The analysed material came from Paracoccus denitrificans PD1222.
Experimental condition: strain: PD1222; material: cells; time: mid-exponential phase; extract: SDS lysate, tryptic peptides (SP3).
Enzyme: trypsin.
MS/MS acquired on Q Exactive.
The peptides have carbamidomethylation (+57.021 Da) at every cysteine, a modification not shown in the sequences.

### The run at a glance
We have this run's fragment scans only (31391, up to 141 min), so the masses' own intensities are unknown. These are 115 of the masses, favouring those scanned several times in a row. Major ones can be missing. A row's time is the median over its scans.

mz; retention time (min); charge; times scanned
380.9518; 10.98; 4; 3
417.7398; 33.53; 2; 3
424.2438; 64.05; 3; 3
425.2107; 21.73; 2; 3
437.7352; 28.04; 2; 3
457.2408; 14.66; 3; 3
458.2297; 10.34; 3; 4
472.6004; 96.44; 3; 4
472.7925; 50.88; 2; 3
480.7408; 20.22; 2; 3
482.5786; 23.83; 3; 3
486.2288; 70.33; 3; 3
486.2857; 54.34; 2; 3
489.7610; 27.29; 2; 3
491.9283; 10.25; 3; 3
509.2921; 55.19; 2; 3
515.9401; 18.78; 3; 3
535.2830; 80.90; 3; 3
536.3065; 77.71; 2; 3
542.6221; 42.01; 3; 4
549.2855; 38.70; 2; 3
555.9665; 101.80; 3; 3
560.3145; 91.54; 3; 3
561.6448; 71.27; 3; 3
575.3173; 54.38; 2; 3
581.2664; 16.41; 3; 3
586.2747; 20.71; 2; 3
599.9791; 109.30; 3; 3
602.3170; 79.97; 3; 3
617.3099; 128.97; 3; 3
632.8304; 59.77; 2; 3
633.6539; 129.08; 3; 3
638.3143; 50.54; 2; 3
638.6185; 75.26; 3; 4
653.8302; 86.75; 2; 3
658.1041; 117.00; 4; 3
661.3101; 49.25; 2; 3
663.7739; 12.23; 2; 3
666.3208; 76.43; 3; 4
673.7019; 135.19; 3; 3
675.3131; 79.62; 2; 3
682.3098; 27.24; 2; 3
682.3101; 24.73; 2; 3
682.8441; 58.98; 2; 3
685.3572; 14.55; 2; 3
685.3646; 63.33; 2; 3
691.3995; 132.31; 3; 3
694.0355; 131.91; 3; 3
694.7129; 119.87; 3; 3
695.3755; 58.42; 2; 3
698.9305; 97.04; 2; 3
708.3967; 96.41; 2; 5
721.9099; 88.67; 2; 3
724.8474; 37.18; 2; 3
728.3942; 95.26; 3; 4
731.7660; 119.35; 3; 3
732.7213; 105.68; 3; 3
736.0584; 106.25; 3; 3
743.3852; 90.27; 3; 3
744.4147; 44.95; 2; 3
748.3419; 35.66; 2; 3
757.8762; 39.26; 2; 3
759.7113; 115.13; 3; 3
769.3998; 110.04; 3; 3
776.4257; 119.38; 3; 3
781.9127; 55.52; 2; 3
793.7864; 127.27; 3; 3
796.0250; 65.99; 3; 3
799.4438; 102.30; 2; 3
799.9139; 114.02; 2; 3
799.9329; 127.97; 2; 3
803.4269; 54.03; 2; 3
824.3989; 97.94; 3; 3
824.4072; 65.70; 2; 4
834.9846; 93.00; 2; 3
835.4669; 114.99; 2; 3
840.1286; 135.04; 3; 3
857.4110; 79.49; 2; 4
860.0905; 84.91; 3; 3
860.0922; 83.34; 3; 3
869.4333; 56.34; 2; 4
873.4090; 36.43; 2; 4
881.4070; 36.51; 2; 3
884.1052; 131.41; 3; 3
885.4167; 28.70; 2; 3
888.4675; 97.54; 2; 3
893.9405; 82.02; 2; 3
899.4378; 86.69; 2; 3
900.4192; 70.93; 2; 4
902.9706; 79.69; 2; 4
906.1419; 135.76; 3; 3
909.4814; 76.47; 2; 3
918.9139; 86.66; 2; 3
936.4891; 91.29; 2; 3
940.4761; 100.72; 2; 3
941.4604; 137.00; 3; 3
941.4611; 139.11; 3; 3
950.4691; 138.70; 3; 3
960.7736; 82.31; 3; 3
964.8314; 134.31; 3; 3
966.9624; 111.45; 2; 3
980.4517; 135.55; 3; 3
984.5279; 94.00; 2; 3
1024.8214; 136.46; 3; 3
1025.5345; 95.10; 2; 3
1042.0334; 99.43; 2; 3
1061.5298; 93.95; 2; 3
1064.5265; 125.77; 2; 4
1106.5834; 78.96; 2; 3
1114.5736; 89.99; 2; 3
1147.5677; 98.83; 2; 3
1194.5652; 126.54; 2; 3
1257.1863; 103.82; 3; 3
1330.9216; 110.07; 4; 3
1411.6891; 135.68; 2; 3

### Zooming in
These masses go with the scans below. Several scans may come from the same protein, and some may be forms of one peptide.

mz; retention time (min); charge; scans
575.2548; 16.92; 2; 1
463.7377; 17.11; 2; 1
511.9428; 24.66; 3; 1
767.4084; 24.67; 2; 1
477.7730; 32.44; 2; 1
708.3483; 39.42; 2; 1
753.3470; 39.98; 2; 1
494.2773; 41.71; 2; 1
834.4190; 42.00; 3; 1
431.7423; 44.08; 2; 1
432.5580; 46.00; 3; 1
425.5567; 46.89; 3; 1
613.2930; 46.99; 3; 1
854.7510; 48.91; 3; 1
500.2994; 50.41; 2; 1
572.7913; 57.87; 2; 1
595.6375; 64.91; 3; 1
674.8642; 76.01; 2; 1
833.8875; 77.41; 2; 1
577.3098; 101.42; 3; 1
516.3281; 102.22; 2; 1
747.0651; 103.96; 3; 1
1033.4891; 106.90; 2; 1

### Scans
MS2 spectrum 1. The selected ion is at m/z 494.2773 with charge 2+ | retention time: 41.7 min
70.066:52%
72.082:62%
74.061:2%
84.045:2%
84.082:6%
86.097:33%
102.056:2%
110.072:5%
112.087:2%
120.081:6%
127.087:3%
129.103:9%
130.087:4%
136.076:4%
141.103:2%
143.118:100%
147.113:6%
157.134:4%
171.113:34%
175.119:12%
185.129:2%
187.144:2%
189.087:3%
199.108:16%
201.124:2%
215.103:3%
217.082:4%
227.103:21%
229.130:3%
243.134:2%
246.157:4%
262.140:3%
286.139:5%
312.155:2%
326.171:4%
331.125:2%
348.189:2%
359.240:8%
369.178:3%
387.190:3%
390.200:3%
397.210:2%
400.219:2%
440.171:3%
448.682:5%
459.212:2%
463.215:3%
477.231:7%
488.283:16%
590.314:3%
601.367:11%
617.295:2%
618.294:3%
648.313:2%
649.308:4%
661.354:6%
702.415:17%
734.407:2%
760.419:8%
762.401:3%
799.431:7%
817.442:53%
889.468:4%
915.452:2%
Annotated peaks:
175.119 y1
246.157 y2
359.240 y3
488.283 y4
601.367 y5
702.415 y6
817.442 y7
171.113 b2
286.139 b3
387.190 b4
229.130 y2-NH3
799.431 y7-H2O
400.219 y7-H2O²⁺
369.178 b4-H2O
143.118 a2
157.134 IA-CO internal
185.129 IA internal
189.087 DT-CO internal
215.103 VD internal
217.082 DT internal
243.134 LE internal
459.212 DTLE internal
72.082 immonium V
74.061 immonium T
84.045 immonium E-H2O
86.097 immonium L/I
102.056 immonium E
112.087 immonium R-NH3
Suggested sequence: AVDTLEIAR [99%]
Source protein: DNA polymerase III subunit epsilon (dnaQ, A1B5V5)

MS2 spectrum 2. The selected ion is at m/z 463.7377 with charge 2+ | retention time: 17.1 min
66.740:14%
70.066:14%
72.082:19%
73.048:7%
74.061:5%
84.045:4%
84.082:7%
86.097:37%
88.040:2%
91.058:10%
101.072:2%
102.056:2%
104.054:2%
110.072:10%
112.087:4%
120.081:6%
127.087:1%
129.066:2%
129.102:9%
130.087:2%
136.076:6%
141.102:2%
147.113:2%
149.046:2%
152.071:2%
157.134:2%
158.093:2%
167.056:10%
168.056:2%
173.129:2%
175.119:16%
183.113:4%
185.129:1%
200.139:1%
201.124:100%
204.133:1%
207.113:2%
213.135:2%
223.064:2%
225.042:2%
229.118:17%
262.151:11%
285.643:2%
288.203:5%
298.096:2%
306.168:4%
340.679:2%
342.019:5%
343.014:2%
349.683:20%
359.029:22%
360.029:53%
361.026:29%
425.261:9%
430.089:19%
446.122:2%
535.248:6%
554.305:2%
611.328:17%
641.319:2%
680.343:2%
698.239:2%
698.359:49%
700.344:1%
Annotated peaks:
175.119 y1
288.203 y2
425.261 y3
554.305 y4
611.328 y5
306.168 y5²⁺
698.359 y6
349.683 y6²⁺
229.118 b2
158.093 y1-NH3
680.343 y6-H2O
340.679 y6-H2O²⁺
88.040 a1
201.124 a2
84.045 immonium E-H2O
86.097 immonium L/I
102.056 immonium E
110.072 immonium H
112.087 immonium R-NH3
Suggested sequence: DLSGEHLR [99%]
Source protein: Uncharacterized protein (Pden_3092, A1B6M9)

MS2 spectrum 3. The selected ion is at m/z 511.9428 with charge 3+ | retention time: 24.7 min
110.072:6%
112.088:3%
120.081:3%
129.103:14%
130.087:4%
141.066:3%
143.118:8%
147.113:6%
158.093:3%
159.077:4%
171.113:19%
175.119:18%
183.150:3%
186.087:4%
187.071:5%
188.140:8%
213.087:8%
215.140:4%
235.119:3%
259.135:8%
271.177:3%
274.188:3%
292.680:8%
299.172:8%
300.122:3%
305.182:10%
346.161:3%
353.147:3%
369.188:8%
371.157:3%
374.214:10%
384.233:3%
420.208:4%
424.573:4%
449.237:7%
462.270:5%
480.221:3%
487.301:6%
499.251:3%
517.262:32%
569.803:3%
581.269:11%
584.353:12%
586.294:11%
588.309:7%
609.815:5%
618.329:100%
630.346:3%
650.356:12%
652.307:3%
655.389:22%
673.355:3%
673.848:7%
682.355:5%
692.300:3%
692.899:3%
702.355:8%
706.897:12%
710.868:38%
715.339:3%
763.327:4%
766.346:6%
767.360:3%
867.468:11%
Annotated peaks:
175.119 y1
374.214 y3
487.301 y4
584.353 y5
292.680 y5²⁺
655.389 y6
867.468 y8
569.803 y10²⁺
618.329 y11²⁺
682.355 y12²⁺
710.868 y13²⁺
171.113 b2
299.172 b3
158.093 y1-NH3
609.815 y11-NH3²⁺
673.355 y12-H2O²⁺
673.848 y12-NH3²⁺
702.355 y13-NH3²⁺
143.118 a2
271.177 a3
159.077 DA-CO internal
186.087 GQ internal
187.071 DA internal
213.087 PD internal
369.188 PDR internal
581.269 PDRPD internal
652.307 PDRPDA internal
112.088 immonium R-NH3
Suggested sequence: LGQPDRPDAPIAQR [99%]
Source protein: Putative cytochrome c-type biogenesis protein, CycH (Pden_0511, A1AZC9)

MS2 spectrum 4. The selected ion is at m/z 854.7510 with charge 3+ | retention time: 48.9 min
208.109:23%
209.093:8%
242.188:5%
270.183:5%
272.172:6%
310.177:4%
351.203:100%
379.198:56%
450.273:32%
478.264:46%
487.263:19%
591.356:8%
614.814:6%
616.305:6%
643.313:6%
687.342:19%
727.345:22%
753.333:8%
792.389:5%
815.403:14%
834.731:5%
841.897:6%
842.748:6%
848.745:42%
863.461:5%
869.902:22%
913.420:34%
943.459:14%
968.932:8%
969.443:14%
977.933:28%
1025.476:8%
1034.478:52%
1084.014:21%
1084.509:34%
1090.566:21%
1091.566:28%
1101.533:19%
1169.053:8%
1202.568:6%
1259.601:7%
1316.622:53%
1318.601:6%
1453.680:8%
Annotated peaks:
272.172 y2
487.263 y5
616.305 y6
687.342 y7
815.403 y8
943.459 y10
1101.533 y12
1202.568 y13
1259.601 y14
1316.622 y15
1453.680 y16
727.345 y16²⁺
869.902 y19²⁺
913.420 y20²⁺
977.933 y21²⁺
1034.478 y22²⁺
1084.014 y23²⁺
1084.509 y12-NH3
968.932 y21-H2O²⁺
1025.476 y22-H2O²⁺
208.109 b2-H2O
209.093 b2-NH3
379.198 b4-NH3
478.264 b5-NH3
591.356 b6-NH3
863.461 b9-H2O
1091.566 b11-H2O
614.814 b12-H2O²⁺
848.745 p-H2O³⁺
270.183 GLV internal
Suggested sequence: QPGLVLESGPMHGGTGTGAQAEGGTPR [99%]
Source protein: DNA polymerase III subunit epsilon (dnaQ, A1B5V5)

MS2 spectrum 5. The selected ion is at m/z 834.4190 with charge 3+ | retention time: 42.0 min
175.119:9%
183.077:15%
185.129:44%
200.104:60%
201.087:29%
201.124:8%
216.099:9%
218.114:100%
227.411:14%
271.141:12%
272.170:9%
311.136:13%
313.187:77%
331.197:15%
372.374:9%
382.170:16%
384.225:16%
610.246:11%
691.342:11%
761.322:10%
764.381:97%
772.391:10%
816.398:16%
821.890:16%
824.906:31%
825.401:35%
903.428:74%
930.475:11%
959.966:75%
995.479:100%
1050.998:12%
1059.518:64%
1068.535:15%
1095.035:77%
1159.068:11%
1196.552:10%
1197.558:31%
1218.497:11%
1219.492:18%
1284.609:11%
Annotated peaks:
175.119 y1
272.170 y2
772.391 y7
1284.609 y12
764.381 y14²⁺
821.890 y15²⁺
903.428 y16²⁺
959.966 y17²⁺
995.479 y18²⁺
1059.518 y19²⁺
1095.035 y20²⁺
1159.068 y21²⁺
185.129 b2
313.187 b3
384.225 b4
1050.998 y19-NH3²⁺
183.077 AE-H2O internal
200.104 AQ internal
201.087 AE internal
216.099 SQ internal
271.141 AQA internal
Suggested sequence: IAQAQALYDSRPSQAEAEAQTPR [99%]
Source protein: Putative cytochrome c-type biogenesis protein, CycH (Pden_0511, A1AZC9)

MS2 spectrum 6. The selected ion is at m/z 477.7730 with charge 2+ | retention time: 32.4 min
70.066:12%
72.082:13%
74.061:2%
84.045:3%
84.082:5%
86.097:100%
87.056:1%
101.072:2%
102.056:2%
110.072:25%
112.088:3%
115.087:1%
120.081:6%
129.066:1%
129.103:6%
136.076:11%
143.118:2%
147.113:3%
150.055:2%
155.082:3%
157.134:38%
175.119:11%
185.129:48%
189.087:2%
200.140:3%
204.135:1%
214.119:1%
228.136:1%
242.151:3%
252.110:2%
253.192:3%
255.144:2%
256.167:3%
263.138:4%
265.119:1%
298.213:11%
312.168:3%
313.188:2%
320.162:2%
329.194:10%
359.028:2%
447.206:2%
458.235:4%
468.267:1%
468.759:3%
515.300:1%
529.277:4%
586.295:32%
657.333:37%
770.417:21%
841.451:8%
Annotated peaks:
175.119 y1
329.194 y3
458.235 y4
529.277 y5
586.295 y6
657.333 y7
770.417 y8
841.451 y9
185.129 b2
298.213 b3
255.144 y2-NH3
312.168 y3-NH3
320.162 y7-H2O²⁺
157.134 a2
101.072 AG-CO internal
129.066 AG internal
155.082 GP internal
242.151 LAG internal
256.167 ALA internal
313.188 ALAG internal
70.066 immonium P
84.045 immonium E-H2O
86.097 immonium L/I
102.056 immonium E
112.088 immonium R-NH3
Suggested sequence: LALAGAEGPR [99%]
Source protein: Uncharacterized protein (Pden_3092, A1B6M9)

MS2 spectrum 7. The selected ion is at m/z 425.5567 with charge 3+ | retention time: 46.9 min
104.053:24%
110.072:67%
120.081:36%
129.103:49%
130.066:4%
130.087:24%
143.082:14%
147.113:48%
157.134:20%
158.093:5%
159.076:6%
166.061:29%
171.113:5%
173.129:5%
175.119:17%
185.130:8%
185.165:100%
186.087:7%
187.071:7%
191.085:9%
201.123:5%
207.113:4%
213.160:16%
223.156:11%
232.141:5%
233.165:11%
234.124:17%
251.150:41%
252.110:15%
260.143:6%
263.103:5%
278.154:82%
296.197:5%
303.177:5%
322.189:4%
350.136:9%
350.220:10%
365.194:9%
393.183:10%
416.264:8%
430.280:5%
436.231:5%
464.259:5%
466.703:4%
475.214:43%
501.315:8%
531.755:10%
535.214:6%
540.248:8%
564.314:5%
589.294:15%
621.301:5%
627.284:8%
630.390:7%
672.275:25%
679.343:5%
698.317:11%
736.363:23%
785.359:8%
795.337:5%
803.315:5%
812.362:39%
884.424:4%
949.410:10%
Annotated peaks:
147.113 y1
278.154 y2
393.183 y3
540.248 y4
627.284 y5
698.317 y6
812.362 y7
475.214 y8²⁺
531.755 y9²⁺
213.160 b2
129.103 y1-H2O
130.087 y1-NH3
260.143 y2-H2O
795.337 y7-NH3
466.703 y8-NH3²⁺
185.165 a2
158.093 NA-CO internal
159.076 AS internal
186.087 NA internal
223.156 IH-CO internal
251.150 IH internal
252.110 HN internal
263.103 FD internal
350.136 SFD internal
350.220 VIH internal
365.194 IHN internal
436.231 IHNA internal
464.259 VIHN internal
104.053 immonium M
110.072 immonium H
120.081 immonium F
Suggested sequence: LVIHNASFDMK [99%]
Source protein: DNA polymerase III subunit epsilon (dnaQ, A1B5V5)

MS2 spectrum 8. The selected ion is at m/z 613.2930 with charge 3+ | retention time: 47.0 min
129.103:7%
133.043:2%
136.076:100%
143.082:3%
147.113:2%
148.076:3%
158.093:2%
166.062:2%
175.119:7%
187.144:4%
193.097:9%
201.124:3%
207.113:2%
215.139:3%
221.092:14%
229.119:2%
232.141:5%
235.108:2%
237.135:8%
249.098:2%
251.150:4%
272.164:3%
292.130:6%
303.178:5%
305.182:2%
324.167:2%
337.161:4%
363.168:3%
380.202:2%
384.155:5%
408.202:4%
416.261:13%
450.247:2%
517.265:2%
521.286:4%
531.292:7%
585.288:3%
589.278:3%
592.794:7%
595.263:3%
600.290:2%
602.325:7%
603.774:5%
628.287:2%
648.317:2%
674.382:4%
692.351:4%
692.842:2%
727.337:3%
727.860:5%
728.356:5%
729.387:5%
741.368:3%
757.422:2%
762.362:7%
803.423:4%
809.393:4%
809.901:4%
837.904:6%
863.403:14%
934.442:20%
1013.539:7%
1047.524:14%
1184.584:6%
Annotated peaks:
175.119 y1
232.141 y2
303.178 y3
416.261 y4
531.292 y5
602.325 y6
762.362 y7
863.403 y8
934.442 y9
1047.524 y10
1184.584 y11
592.794 y11²⁺
727.860 y14²⁺
809.393 y15²⁺
837.904 y16²⁺
221.092 b2
384.155 b3
158.093 y1-NH3
648.317 y12-NH3²⁺
193.097 a2
143.082 AA internal
201.124 DL-CO internal
207.113 YA-CO internal
229.119 DL internal
235.108 YA internal
251.150 HL internal
292.130 GYA internal
337.161 AQH internal
363.168 GYAA internal
408.202 AAQH internal
450.247 AQHL internal
133.043 immonium C(cam)
136.076 immonium Y
728.356 y14²⁺ M+1
809.901 y15²⁺ M+1
Suggested sequence: YGYAAQHLATCADLAGR [99%]
Source protein: Uncharacterized protein (Pden_3092, A1B6M9)

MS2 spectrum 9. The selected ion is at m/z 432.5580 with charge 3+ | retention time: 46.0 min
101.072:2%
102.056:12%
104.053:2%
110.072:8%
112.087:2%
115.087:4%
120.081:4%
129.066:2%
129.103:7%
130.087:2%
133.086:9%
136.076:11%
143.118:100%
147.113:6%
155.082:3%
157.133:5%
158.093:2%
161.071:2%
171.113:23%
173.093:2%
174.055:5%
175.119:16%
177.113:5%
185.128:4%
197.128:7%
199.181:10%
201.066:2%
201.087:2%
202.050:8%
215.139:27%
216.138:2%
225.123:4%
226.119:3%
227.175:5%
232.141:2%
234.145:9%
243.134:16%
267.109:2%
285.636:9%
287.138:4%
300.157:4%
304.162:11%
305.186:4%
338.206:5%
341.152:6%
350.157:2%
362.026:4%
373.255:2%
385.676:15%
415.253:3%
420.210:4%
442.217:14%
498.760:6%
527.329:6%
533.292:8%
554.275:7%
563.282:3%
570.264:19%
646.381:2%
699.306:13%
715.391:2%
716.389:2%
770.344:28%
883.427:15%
Annotated peaks:
175.119 y1
304.162 y2
570.264 y4
285.636 y4²⁺
699.306 y5
350.157 y5²⁺
770.344 y6
385.676 y6²⁺
883.427 y7
442.217 y7²⁺
498.760 y8²⁺
563.282 y9²⁺
171.113 b2
300.157 b3
158.093 y1-NH3
287.138 y2-NH3
341.152 y5-H2O²⁺
554.275 y9-H2O²⁺
143.118 a2
157.133 LA-CO internal
173.093 AE-CO internal
185.128 LA internal
199.181 LL-CO internal
201.087 AE internal
215.139 LE-CO internal
225.123 LE-H2O internal
227.175 LL internal
243.134 LE internal
267.109 EH internal
102.056 immonium E
110.072 immonium H
112.087 immonium R-NH3
Suggested sequence: GLELLAEHEER [99%]
Source protein: Putative cytochrome c-type biogenesis protein, CycH (Pden_0511, A1AZC9)

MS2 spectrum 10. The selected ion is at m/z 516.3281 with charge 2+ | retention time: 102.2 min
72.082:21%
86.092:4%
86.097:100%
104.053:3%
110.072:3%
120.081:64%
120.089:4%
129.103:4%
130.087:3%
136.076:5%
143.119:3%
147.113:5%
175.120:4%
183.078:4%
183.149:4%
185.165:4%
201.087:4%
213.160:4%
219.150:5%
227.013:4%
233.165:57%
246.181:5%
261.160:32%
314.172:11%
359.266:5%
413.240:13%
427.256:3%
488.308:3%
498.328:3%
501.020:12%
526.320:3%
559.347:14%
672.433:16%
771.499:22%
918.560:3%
Annotated peaks:
147.113 y1
246.181 y2
359.266 y3
488.308 y4
559.347 y5
672.433 y6
771.499 y7
918.560 y8
261.160 b2
129.103 y1-H2O
130.087 y1-NH3
233.165 a2
183.078 AE-H2O internal
185.165 VL-CO internal
201.087 AE internal
213.160 VL internal
314.172 LAE internal
413.240 VLAE internal
427.256 LAEI internal
72.082 immonium V
86.097 immonium L/I
120.081 immonium F
Suggested sequence: LFVLAEIVK [99%]
Source protein: Uncharacterized arylsulfate sulfotransferase-like protein (Pden_1906, A1B3A7)

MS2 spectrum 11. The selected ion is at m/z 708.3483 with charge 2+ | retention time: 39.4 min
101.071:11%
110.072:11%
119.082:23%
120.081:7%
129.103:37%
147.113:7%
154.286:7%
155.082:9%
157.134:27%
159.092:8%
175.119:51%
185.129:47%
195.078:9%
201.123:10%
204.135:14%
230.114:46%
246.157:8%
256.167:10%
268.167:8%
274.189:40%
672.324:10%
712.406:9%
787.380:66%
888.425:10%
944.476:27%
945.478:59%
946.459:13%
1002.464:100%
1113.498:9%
Annotated peaks:
175.119 y1
246.157 y2
787.380 y6
888.425 y7
1002.464 y9
185.129 b2
1113.498 y10-NH3
268.167 b3-H2O
157.134 a2
230.114 TQ internal
101.071 immonium Q
159.092 immonium W
Suggested sequence: LATQGGTPEEWAR [99%]
Source protein: Putative cytochrome c-type biogenesis protein, CycH (Pden_0511, A1AZC9)

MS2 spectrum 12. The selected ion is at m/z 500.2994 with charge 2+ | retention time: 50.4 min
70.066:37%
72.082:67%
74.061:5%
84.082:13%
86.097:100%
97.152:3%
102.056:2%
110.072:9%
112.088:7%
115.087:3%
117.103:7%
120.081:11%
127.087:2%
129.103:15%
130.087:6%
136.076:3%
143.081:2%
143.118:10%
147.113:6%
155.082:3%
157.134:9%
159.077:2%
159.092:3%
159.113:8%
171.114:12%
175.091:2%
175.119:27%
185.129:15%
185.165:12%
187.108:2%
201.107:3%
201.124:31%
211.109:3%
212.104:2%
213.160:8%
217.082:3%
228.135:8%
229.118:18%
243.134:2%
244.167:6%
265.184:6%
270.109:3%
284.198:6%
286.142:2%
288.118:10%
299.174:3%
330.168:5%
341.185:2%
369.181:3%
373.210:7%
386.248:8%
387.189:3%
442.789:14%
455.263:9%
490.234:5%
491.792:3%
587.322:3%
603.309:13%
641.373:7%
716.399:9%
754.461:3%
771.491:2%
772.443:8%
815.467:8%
Annotated peaks: none
Suggested sequence: no confident match

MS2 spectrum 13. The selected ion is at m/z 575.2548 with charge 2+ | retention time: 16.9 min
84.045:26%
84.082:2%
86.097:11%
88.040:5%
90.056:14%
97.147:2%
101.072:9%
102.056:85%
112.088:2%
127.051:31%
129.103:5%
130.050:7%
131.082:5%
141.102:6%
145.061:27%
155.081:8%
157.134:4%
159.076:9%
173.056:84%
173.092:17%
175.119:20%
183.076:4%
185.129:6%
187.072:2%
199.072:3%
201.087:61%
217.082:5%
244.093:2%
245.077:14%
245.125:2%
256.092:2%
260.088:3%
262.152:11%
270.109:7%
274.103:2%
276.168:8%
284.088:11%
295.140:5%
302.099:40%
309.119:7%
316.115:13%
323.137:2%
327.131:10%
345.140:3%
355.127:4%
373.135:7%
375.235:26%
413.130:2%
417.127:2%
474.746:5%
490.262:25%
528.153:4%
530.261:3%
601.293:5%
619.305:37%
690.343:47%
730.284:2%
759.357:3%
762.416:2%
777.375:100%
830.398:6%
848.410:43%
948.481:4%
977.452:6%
Annotated peaks:
175.119 y1
262.152 y2
375.235 y3
490.262 y4
619.305 y5
690.343 y6
777.375 y7
848.410 y8
977.452 y9
173.056 b2
302.099 b3
373.135 b4
245.125 y2-NH3
601.293 y5-H2O
759.357 y7-H2O
830.398 y8-H2O
284.088 b3-H2O
355.127 b4-H2O
145.061 a2
274.103 a3
345.140 a4
131.082 AS-CO internal
159.076 AS internal
173.092 EA-CO internal
183.076 EA-H2O internal
201.087 EA internal
217.082 DE-CO internal
245.077 DE internal
316.115 DEA internal
84.045 immonium E-H2O
86.097 immonium L/I
88.040 immonium D
102.056 immonium E
112.088 immonium R-NH3
Suggested sequence: GDEASAEDLSR [99%]
Source protein: Putative cytochrome c-type biogenesis protein, CycH (Pden_0511, A1AZC9)

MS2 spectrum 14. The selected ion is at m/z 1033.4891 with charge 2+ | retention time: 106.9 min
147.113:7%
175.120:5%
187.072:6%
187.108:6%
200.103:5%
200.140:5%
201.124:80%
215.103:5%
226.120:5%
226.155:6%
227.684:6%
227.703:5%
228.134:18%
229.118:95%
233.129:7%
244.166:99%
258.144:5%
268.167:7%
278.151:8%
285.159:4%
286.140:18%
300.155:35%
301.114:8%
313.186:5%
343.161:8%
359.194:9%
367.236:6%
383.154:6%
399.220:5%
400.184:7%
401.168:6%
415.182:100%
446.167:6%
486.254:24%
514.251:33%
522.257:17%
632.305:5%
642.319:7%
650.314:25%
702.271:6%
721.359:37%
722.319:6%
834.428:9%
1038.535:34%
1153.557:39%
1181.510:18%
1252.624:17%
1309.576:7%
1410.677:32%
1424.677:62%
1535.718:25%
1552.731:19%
Annotated peaks:
147.113 y1
244.166 y2
359.194 y3
522.257 y4
650.314 y5
721.359 y6
834.428 y7
1038.535 y9
1153.557 y10
1252.624 y11
1424.677 y13
1552.731 y14
229.118 b2
300.155 b3
415.182 b4
514.251 b5
642.319 b6
226.155 y2-H2O
632.305 y5-H2O
1535.718 y14-NH3
201.124 a2
486.254 a5
187.072 AD internal
187.108 DV-CO internal
200.103 AQ internal
200.140 VQ-CO internal
215.103 DV internal
228.134 VQ internal
285.159 VQG internal
286.140 ADV internal
301.114 QGD internal
313.186 IAQ internal
343.161 DVQ internal
400.184 DVQG internal
Suggested sequence: DIADVQGDVDGFIAQYDPK [99%]
Source protein: Uncharacterized protein (Pden_3092, A1B6M9)

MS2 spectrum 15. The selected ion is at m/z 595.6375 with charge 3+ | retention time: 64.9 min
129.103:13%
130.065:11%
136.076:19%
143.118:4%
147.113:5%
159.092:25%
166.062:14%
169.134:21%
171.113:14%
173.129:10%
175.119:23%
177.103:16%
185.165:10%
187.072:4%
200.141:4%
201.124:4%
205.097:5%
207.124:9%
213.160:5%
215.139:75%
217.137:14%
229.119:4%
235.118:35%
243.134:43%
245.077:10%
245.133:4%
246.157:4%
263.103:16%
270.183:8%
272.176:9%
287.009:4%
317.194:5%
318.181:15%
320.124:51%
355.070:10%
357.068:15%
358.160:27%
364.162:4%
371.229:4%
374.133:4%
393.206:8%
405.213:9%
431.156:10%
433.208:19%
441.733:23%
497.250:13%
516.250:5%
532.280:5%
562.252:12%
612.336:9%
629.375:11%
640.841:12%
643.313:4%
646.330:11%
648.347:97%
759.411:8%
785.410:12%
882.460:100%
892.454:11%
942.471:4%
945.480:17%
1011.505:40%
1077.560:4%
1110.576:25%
Annotated peaks:
175.119 y1
246.157 y2
317.194 y3
648.347 y6
785.410 y7
393.206 y7²⁺
882.460 y8
441.733 y8²⁺
1011.505 y9
1110.576 y10
612.336 y11²⁺
640.841 y12²⁺
243.134 b2
358.160 b3
562.252 b5
497.250 y9-H2O²⁺
215.139 a2
143.118 GL-CO internal
171.113 GL internal
177.103 FG-CO internal
185.165 LV-CO internal
201.124 VE-CO internal
205.097 FG internal
207.124 PH-CO internal
213.160 LV internal
229.119 VE internal
235.118 PH internal
245.077 ED internal
263.103 DF internal
270.183 GLV internal
318.181 FGL internal
320.124 DFG internal
364.162 EPH internal
433.208 DFGL internal
136.076 immonium Y
Suggested sequence: IEDFGLVEPHPAYAAR [99%]
Source protein: Uncharacterized protein (Pden_3092, A1B6M9)

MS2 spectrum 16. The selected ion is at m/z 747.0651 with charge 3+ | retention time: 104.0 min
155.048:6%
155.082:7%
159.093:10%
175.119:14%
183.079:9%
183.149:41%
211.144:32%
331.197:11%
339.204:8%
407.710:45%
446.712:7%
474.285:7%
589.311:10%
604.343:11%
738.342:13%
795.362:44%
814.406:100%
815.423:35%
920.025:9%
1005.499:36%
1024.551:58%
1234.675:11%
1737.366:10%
Annotated peaks:
331.197 y3
814.406 y8
407.710 y8²⁺
1024.551 y10
1234.675 y12
738.342 b8
795.362 b9
1005.499 b11
155.082 b2-H2O
183.149 PL-CO internal
211.144 PL internal
339.204 AGPL internal
Suggested sequence: ATNDPPAAGPLPLPLPPMSAPSK [90%]
Source protein: Uncharacterized arylsulfate sulfotransferase-like protein (Pden_1906, A1B3A7)

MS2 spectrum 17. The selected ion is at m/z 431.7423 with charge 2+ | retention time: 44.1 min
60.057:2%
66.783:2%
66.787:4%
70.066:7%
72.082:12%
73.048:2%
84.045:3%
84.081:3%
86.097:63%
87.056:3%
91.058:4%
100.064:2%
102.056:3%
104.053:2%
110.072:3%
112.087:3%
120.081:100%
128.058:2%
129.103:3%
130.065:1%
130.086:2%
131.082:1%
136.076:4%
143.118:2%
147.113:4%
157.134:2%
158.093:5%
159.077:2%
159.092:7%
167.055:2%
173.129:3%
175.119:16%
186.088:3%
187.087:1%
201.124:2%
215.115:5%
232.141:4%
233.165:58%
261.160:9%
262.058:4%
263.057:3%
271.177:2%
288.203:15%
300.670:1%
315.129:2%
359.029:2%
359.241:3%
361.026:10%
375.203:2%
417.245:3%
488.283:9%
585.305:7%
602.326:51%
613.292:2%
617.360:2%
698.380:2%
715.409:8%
Annotated peaks:
175.119 y1
288.203 y2
417.245 y3
488.283 y4
602.326 y5
715.409 y6
261.160 b2
375.203 b3
158.093 y1-NH3
271.177 y2-NH3
585.305 y5-NH3
698.380 y6-NH3
233.165 a2
186.088 NA internal
315.129 NAE internal
84.045 immonium E-H2O
86.097 immonium L/I
87.056 immonium N
102.056 immonium E
112.087 immonium R-NH3
120.081 immonium F
Suggested sequence: FLNAELR [99%]
Source protein: DNA polymerase III subunit epsilon (dnaQ, A1B5V5)

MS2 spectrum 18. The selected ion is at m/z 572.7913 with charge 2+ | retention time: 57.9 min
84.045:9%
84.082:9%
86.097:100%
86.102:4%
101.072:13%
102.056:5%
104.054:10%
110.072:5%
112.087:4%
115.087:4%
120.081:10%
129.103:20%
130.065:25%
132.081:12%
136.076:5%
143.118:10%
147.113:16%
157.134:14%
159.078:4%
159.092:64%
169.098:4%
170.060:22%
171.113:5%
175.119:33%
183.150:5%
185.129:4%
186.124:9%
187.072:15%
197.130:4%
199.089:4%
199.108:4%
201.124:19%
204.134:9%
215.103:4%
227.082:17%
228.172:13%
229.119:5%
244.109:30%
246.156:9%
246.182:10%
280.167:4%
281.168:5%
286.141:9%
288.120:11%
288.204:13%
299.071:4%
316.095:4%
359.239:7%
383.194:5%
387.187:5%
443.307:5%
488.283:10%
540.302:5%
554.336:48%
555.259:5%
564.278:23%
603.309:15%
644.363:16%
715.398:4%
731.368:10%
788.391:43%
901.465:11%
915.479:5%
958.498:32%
Annotated peaks:
175.119 y1
246.156 y2
359.239 y3
488.283 y4
603.309 y5
731.368 y6
788.391 y7
901.465 y8
958.498 y9
244.109 b2
564.278 p-NH3²⁺
143.118 GL-CO internal
157.134 LA-CO internal
171.113 GL internal
185.129 LA internal
84.045 immonium E-H2O
86.097 immonium L/I
101.072 immonium Q
102.056 immonium E
112.087 immonium R-NH3
159.092 immonium W
Suggested sequence: WGLGQDELAR [99%]
Source protein: L-carnitine dehydratase/bile acid-inducible protein F (Pden_4598, A1BAW7)

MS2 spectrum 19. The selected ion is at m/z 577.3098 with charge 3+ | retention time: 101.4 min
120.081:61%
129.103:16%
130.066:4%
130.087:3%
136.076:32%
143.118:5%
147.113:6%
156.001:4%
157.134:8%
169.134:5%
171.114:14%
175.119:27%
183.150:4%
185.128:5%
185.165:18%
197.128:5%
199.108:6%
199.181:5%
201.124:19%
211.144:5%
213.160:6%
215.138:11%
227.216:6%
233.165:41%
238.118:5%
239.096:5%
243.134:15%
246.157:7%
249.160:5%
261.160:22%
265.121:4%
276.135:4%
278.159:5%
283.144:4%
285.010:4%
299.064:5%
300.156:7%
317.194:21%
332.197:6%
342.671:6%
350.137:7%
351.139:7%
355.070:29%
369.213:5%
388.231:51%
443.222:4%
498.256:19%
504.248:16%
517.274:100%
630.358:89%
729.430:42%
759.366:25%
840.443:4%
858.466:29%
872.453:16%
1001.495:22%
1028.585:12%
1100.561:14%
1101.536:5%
Annotated peaks:
175.119 y1
246.157 y2
317.194 y3
388.231 y4
517.274 y5
630.358 y6
729.430 y7
858.466 y8
1028.585 y10
261.160 b2
332.197 b3
504.248 b5
759.366 b8
872.453 b9
1001.495 b10
1100.561 b11
233.165 a2
143.118 GL-CO internal
171.114 GL internal
185.165 VI-CO internal
199.108 PT internal
213.160 VI internal
215.138 LE-CO internal
243.134 LE internal
276.135 FAG internal
300.156 GLE internal
369.213 PTGL internal
498.256 PTGLE internal
120.081 immonium F
Suggested sequence: LFAGDPTGLEVIEAAAR [99%]
Source protein: Putative cytochrome c-type biogenesis protein, CycH (Pden_0511, A1AZC9)

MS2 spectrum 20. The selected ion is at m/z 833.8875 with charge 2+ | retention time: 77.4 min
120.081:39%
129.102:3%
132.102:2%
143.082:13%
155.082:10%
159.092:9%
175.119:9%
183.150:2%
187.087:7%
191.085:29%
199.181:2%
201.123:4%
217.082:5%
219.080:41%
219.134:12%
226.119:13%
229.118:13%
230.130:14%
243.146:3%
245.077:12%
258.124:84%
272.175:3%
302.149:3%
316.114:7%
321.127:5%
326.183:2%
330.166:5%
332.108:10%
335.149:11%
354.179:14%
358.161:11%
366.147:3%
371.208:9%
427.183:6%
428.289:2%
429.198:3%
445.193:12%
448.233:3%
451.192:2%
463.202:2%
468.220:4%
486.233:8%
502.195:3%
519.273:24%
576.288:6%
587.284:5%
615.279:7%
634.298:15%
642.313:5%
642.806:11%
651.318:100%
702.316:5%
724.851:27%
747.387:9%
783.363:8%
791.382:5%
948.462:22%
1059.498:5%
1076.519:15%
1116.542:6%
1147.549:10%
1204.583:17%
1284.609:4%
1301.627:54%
Annotated peaks:
175.119 y1
335.149 y2
448.233 y3
519.273 y4
634.298 y5
747.387 y6
948.462 y8
1076.519 y9
1147.549 y10
1204.583 y11
1301.627 y12
651.318 y12²⁺
724.851 y13²⁺
219.080 b2
366.147 b3
463.202 b4
1059.498 y9-NH3
1284.609 y12-NH3
642.313 y12-H2O²⁺
642.806 y12-NH3²⁺
445.193 b4-H2O
191.085 a2
155.082 PG internal
201.123 SL internal
226.119 PGA internal
229.118 LD internal
302.149 FPG internal
354.179 PGAQ internal
468.220 PGAQN internal
120.081 immonium F
Suggested sequence: SMFPGAQNSLDALCR [99%]
Source protein: DNA polymerase III subunit epsilon (dnaQ, A1B5V5)

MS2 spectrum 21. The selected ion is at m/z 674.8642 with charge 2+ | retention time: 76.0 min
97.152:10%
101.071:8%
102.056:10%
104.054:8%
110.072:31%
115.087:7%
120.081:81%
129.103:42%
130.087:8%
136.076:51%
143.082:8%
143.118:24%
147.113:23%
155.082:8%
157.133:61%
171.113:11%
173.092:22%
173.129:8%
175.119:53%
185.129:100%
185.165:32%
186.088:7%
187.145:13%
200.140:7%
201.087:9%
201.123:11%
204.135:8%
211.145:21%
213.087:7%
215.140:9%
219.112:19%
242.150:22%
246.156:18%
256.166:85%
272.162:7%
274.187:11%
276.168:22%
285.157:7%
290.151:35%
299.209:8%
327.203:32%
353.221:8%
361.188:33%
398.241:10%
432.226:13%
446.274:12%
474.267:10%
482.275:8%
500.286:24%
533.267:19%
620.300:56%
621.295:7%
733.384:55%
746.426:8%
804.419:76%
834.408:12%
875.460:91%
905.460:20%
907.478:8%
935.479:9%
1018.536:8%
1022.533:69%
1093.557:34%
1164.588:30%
Annotated peaks:
175.119 y1
276.168 y2
533.267 y4
620.300 y5
733.384 y6
804.419 y7
875.460 y8
1022.533 y9
1093.557 y10
1164.588 y11
185.129 b2
256.166 b3
327.203 b4
474.267 b5
157.133 a2
299.209 a4
446.274 a5
115.087 AA-CO internal
143.082 AA internal
173.129 LS-CO internal
201.123 LS internal
219.112 AF internal
272.162 ALS internal
290.151 AAF internal
361.188 AAFA internal
101.071 immonium Q
102.056 immonium E
120.081 immonium F
Suggested sequence: ALAAFAALSQETR [99%]
Source protein: Transcriptional regulator, ArsR family (Pden_0217, A1AYI7)

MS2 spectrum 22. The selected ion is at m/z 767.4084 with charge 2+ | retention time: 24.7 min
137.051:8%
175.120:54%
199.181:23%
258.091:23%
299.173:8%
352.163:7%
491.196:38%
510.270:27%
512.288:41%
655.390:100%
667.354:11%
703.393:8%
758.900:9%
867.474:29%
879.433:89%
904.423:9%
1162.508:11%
Same neutral mass as scan 3, at another charge and at about the same time. The peaks in common include that scan's b3, y1, y6 and y8.
Annotated peaks:
175.120 y1
655.390 y6
867.474 y8
512.288 y9²⁺
299.173 b3
667.354 b6
879.433 b8
758.900 p-NH3²⁺
Suggested sequence: LGQPDRPDAPIAQR [90%]
Source protein: Putative cytochrome c-type biogenesis protein, CycH (Pden_0511, A1AZC9)

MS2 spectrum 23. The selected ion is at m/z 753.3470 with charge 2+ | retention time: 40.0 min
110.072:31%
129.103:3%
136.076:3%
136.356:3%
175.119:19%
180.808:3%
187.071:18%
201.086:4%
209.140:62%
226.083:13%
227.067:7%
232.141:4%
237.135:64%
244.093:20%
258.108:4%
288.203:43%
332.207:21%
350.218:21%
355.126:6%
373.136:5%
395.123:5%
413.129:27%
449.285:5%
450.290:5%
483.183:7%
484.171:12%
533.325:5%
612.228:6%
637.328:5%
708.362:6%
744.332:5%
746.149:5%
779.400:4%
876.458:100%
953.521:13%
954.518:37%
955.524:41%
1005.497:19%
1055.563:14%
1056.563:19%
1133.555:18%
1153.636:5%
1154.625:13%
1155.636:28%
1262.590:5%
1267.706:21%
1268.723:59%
Annotated peaks:
175.119 y1
288.203 y2
637.328 y5
708.362 y6
779.400 y7
876.458 y8
1005.497 y9
1133.555 y11
1262.590 y12
244.093 b2
373.136 b3
226.083 b2-H2O
227.067 b2-NH3
355.126 b3-H2O
413.129 b4-NH3
483.183 b5-H2O
484.171 b5-NH3
612.228 b6-H2O
744.332 p-H2O²⁺
258.108 EGA internal
136.076 immonium Y
Suggested sequence: QDEGAEPAAAYDLR [99%]
Source protein: Putative cytochrome c-type biogenesis protein, CycH (Pden_0511, A1AZC9)

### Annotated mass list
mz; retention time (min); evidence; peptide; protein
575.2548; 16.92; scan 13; GDEASAEDLSR; Putative cytochrome c-type biogenesis protein, CycH (A1AZC9)
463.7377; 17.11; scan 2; DLSGEHLR; Uncharacterized protein (A1B6M9)
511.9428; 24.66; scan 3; LGQPDRPDAPIAQR; Putative cytochrome c-type biogenesis protein, CycH (A1AZC9)
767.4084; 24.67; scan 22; LGQPDRPDAPIAQR; Putative cytochrome c-type biogenesis protein, CycH (A1AZC9)
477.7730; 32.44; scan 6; LALAGAEGPR; Uncharacterized protein (A1B6M9)
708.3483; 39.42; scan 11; LATQGGTPEEWAR; Putative cytochrome c-type biogenesis protein, CycH (A1AZC9)
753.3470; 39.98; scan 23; QDEGAEPAAAYDLR; Putative cytochrome c-type biogenesis protein, CycH (A1AZC9)
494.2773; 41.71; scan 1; AVDTLEIAR; dnaQ
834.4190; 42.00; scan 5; IAQAQALYDSRPSQAEAEAQTPR; Putative cytochrome c-type biogenesis protein, CycH (A1AZC9)
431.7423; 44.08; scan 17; FLNAELR; dnaQ
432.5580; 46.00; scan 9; GLELLAEHEER; Putative cytochrome c-type biogenesis protein, CycH (A1AZC9)
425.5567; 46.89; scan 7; LVIHNASFDMK; dnaQ
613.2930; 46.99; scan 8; YGYAAQHLATCADLAGR; Uncharacterized protein (A1B6M9)
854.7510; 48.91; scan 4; QPGLVLESGPMHGGTGTGAQAEGGTPR; dnaQ
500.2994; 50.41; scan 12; unlabelled; -
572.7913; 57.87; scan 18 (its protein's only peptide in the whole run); WGLGQDELAR; L-carnitine dehydratase/bile acid-inducible protein F (A1BAW7) (rests on one peptide)
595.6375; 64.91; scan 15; IEDFGLVEPHPAYAAR; Uncharacterized protein (A1B6M9)
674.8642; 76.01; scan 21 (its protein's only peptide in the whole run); ALAAFAALSQETR; Transcriptional regulator, ArsR family (A1AYI7) (rests on one peptide)
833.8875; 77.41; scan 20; SMFPGAQNSLDALCR; dnaQ
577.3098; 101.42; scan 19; LFAGDPTGLEVIEAAAR; Putative cytochrome c-type biogenesis protein, CycH (A1AZC9)
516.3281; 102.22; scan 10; LFVLAEIVK; Uncharacterized arylsulfate sulfotransferase-like protein (A1B3A7)
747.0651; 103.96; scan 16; ATNDPPAAGPLPLPLPPMSAPSK; Uncharacterized arylsulfate sulfotransferase-like protein (A1B3A7)
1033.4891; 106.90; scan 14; DIADVQGDVDGFIAQYDPK; Uncharacterized protein (A1B6M9)

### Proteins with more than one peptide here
- Scans 1, 4, 7, 17 and 20: 5 peptides of DNA polymerase III subunit epsilon (dnaQ, A1B5V5). These scans cover residues 87-104, 116-139 and 172-198 of its 239 residues.
- Scans 2, 6, 8, 14 and 15: 5 peptides of Uncharacterized protein (Pden_3092, A1B6M9). These scans cover residues 73-82, 269-287, 358-365 and 463-495 of its 512 residues.
- Scans 3, 5, 9, 11, 13, 19, 22 and 23: 7 peptides of Putative cytochrome c-type biogenesis protein, CycH (Pden_0511, A1AZC9). These scans cover residues 25-38, 112-148, 178-188, 207-217, 358-370 and 394-410 of its 415 residues.
- Scans 10 and 16: 2 peptides of Uncharacterized arylsulfate sulfotransferase-like protein (Pden_1906, A1B3A7). These scans cover residues 2-24 and 80-88 of its 91 residues.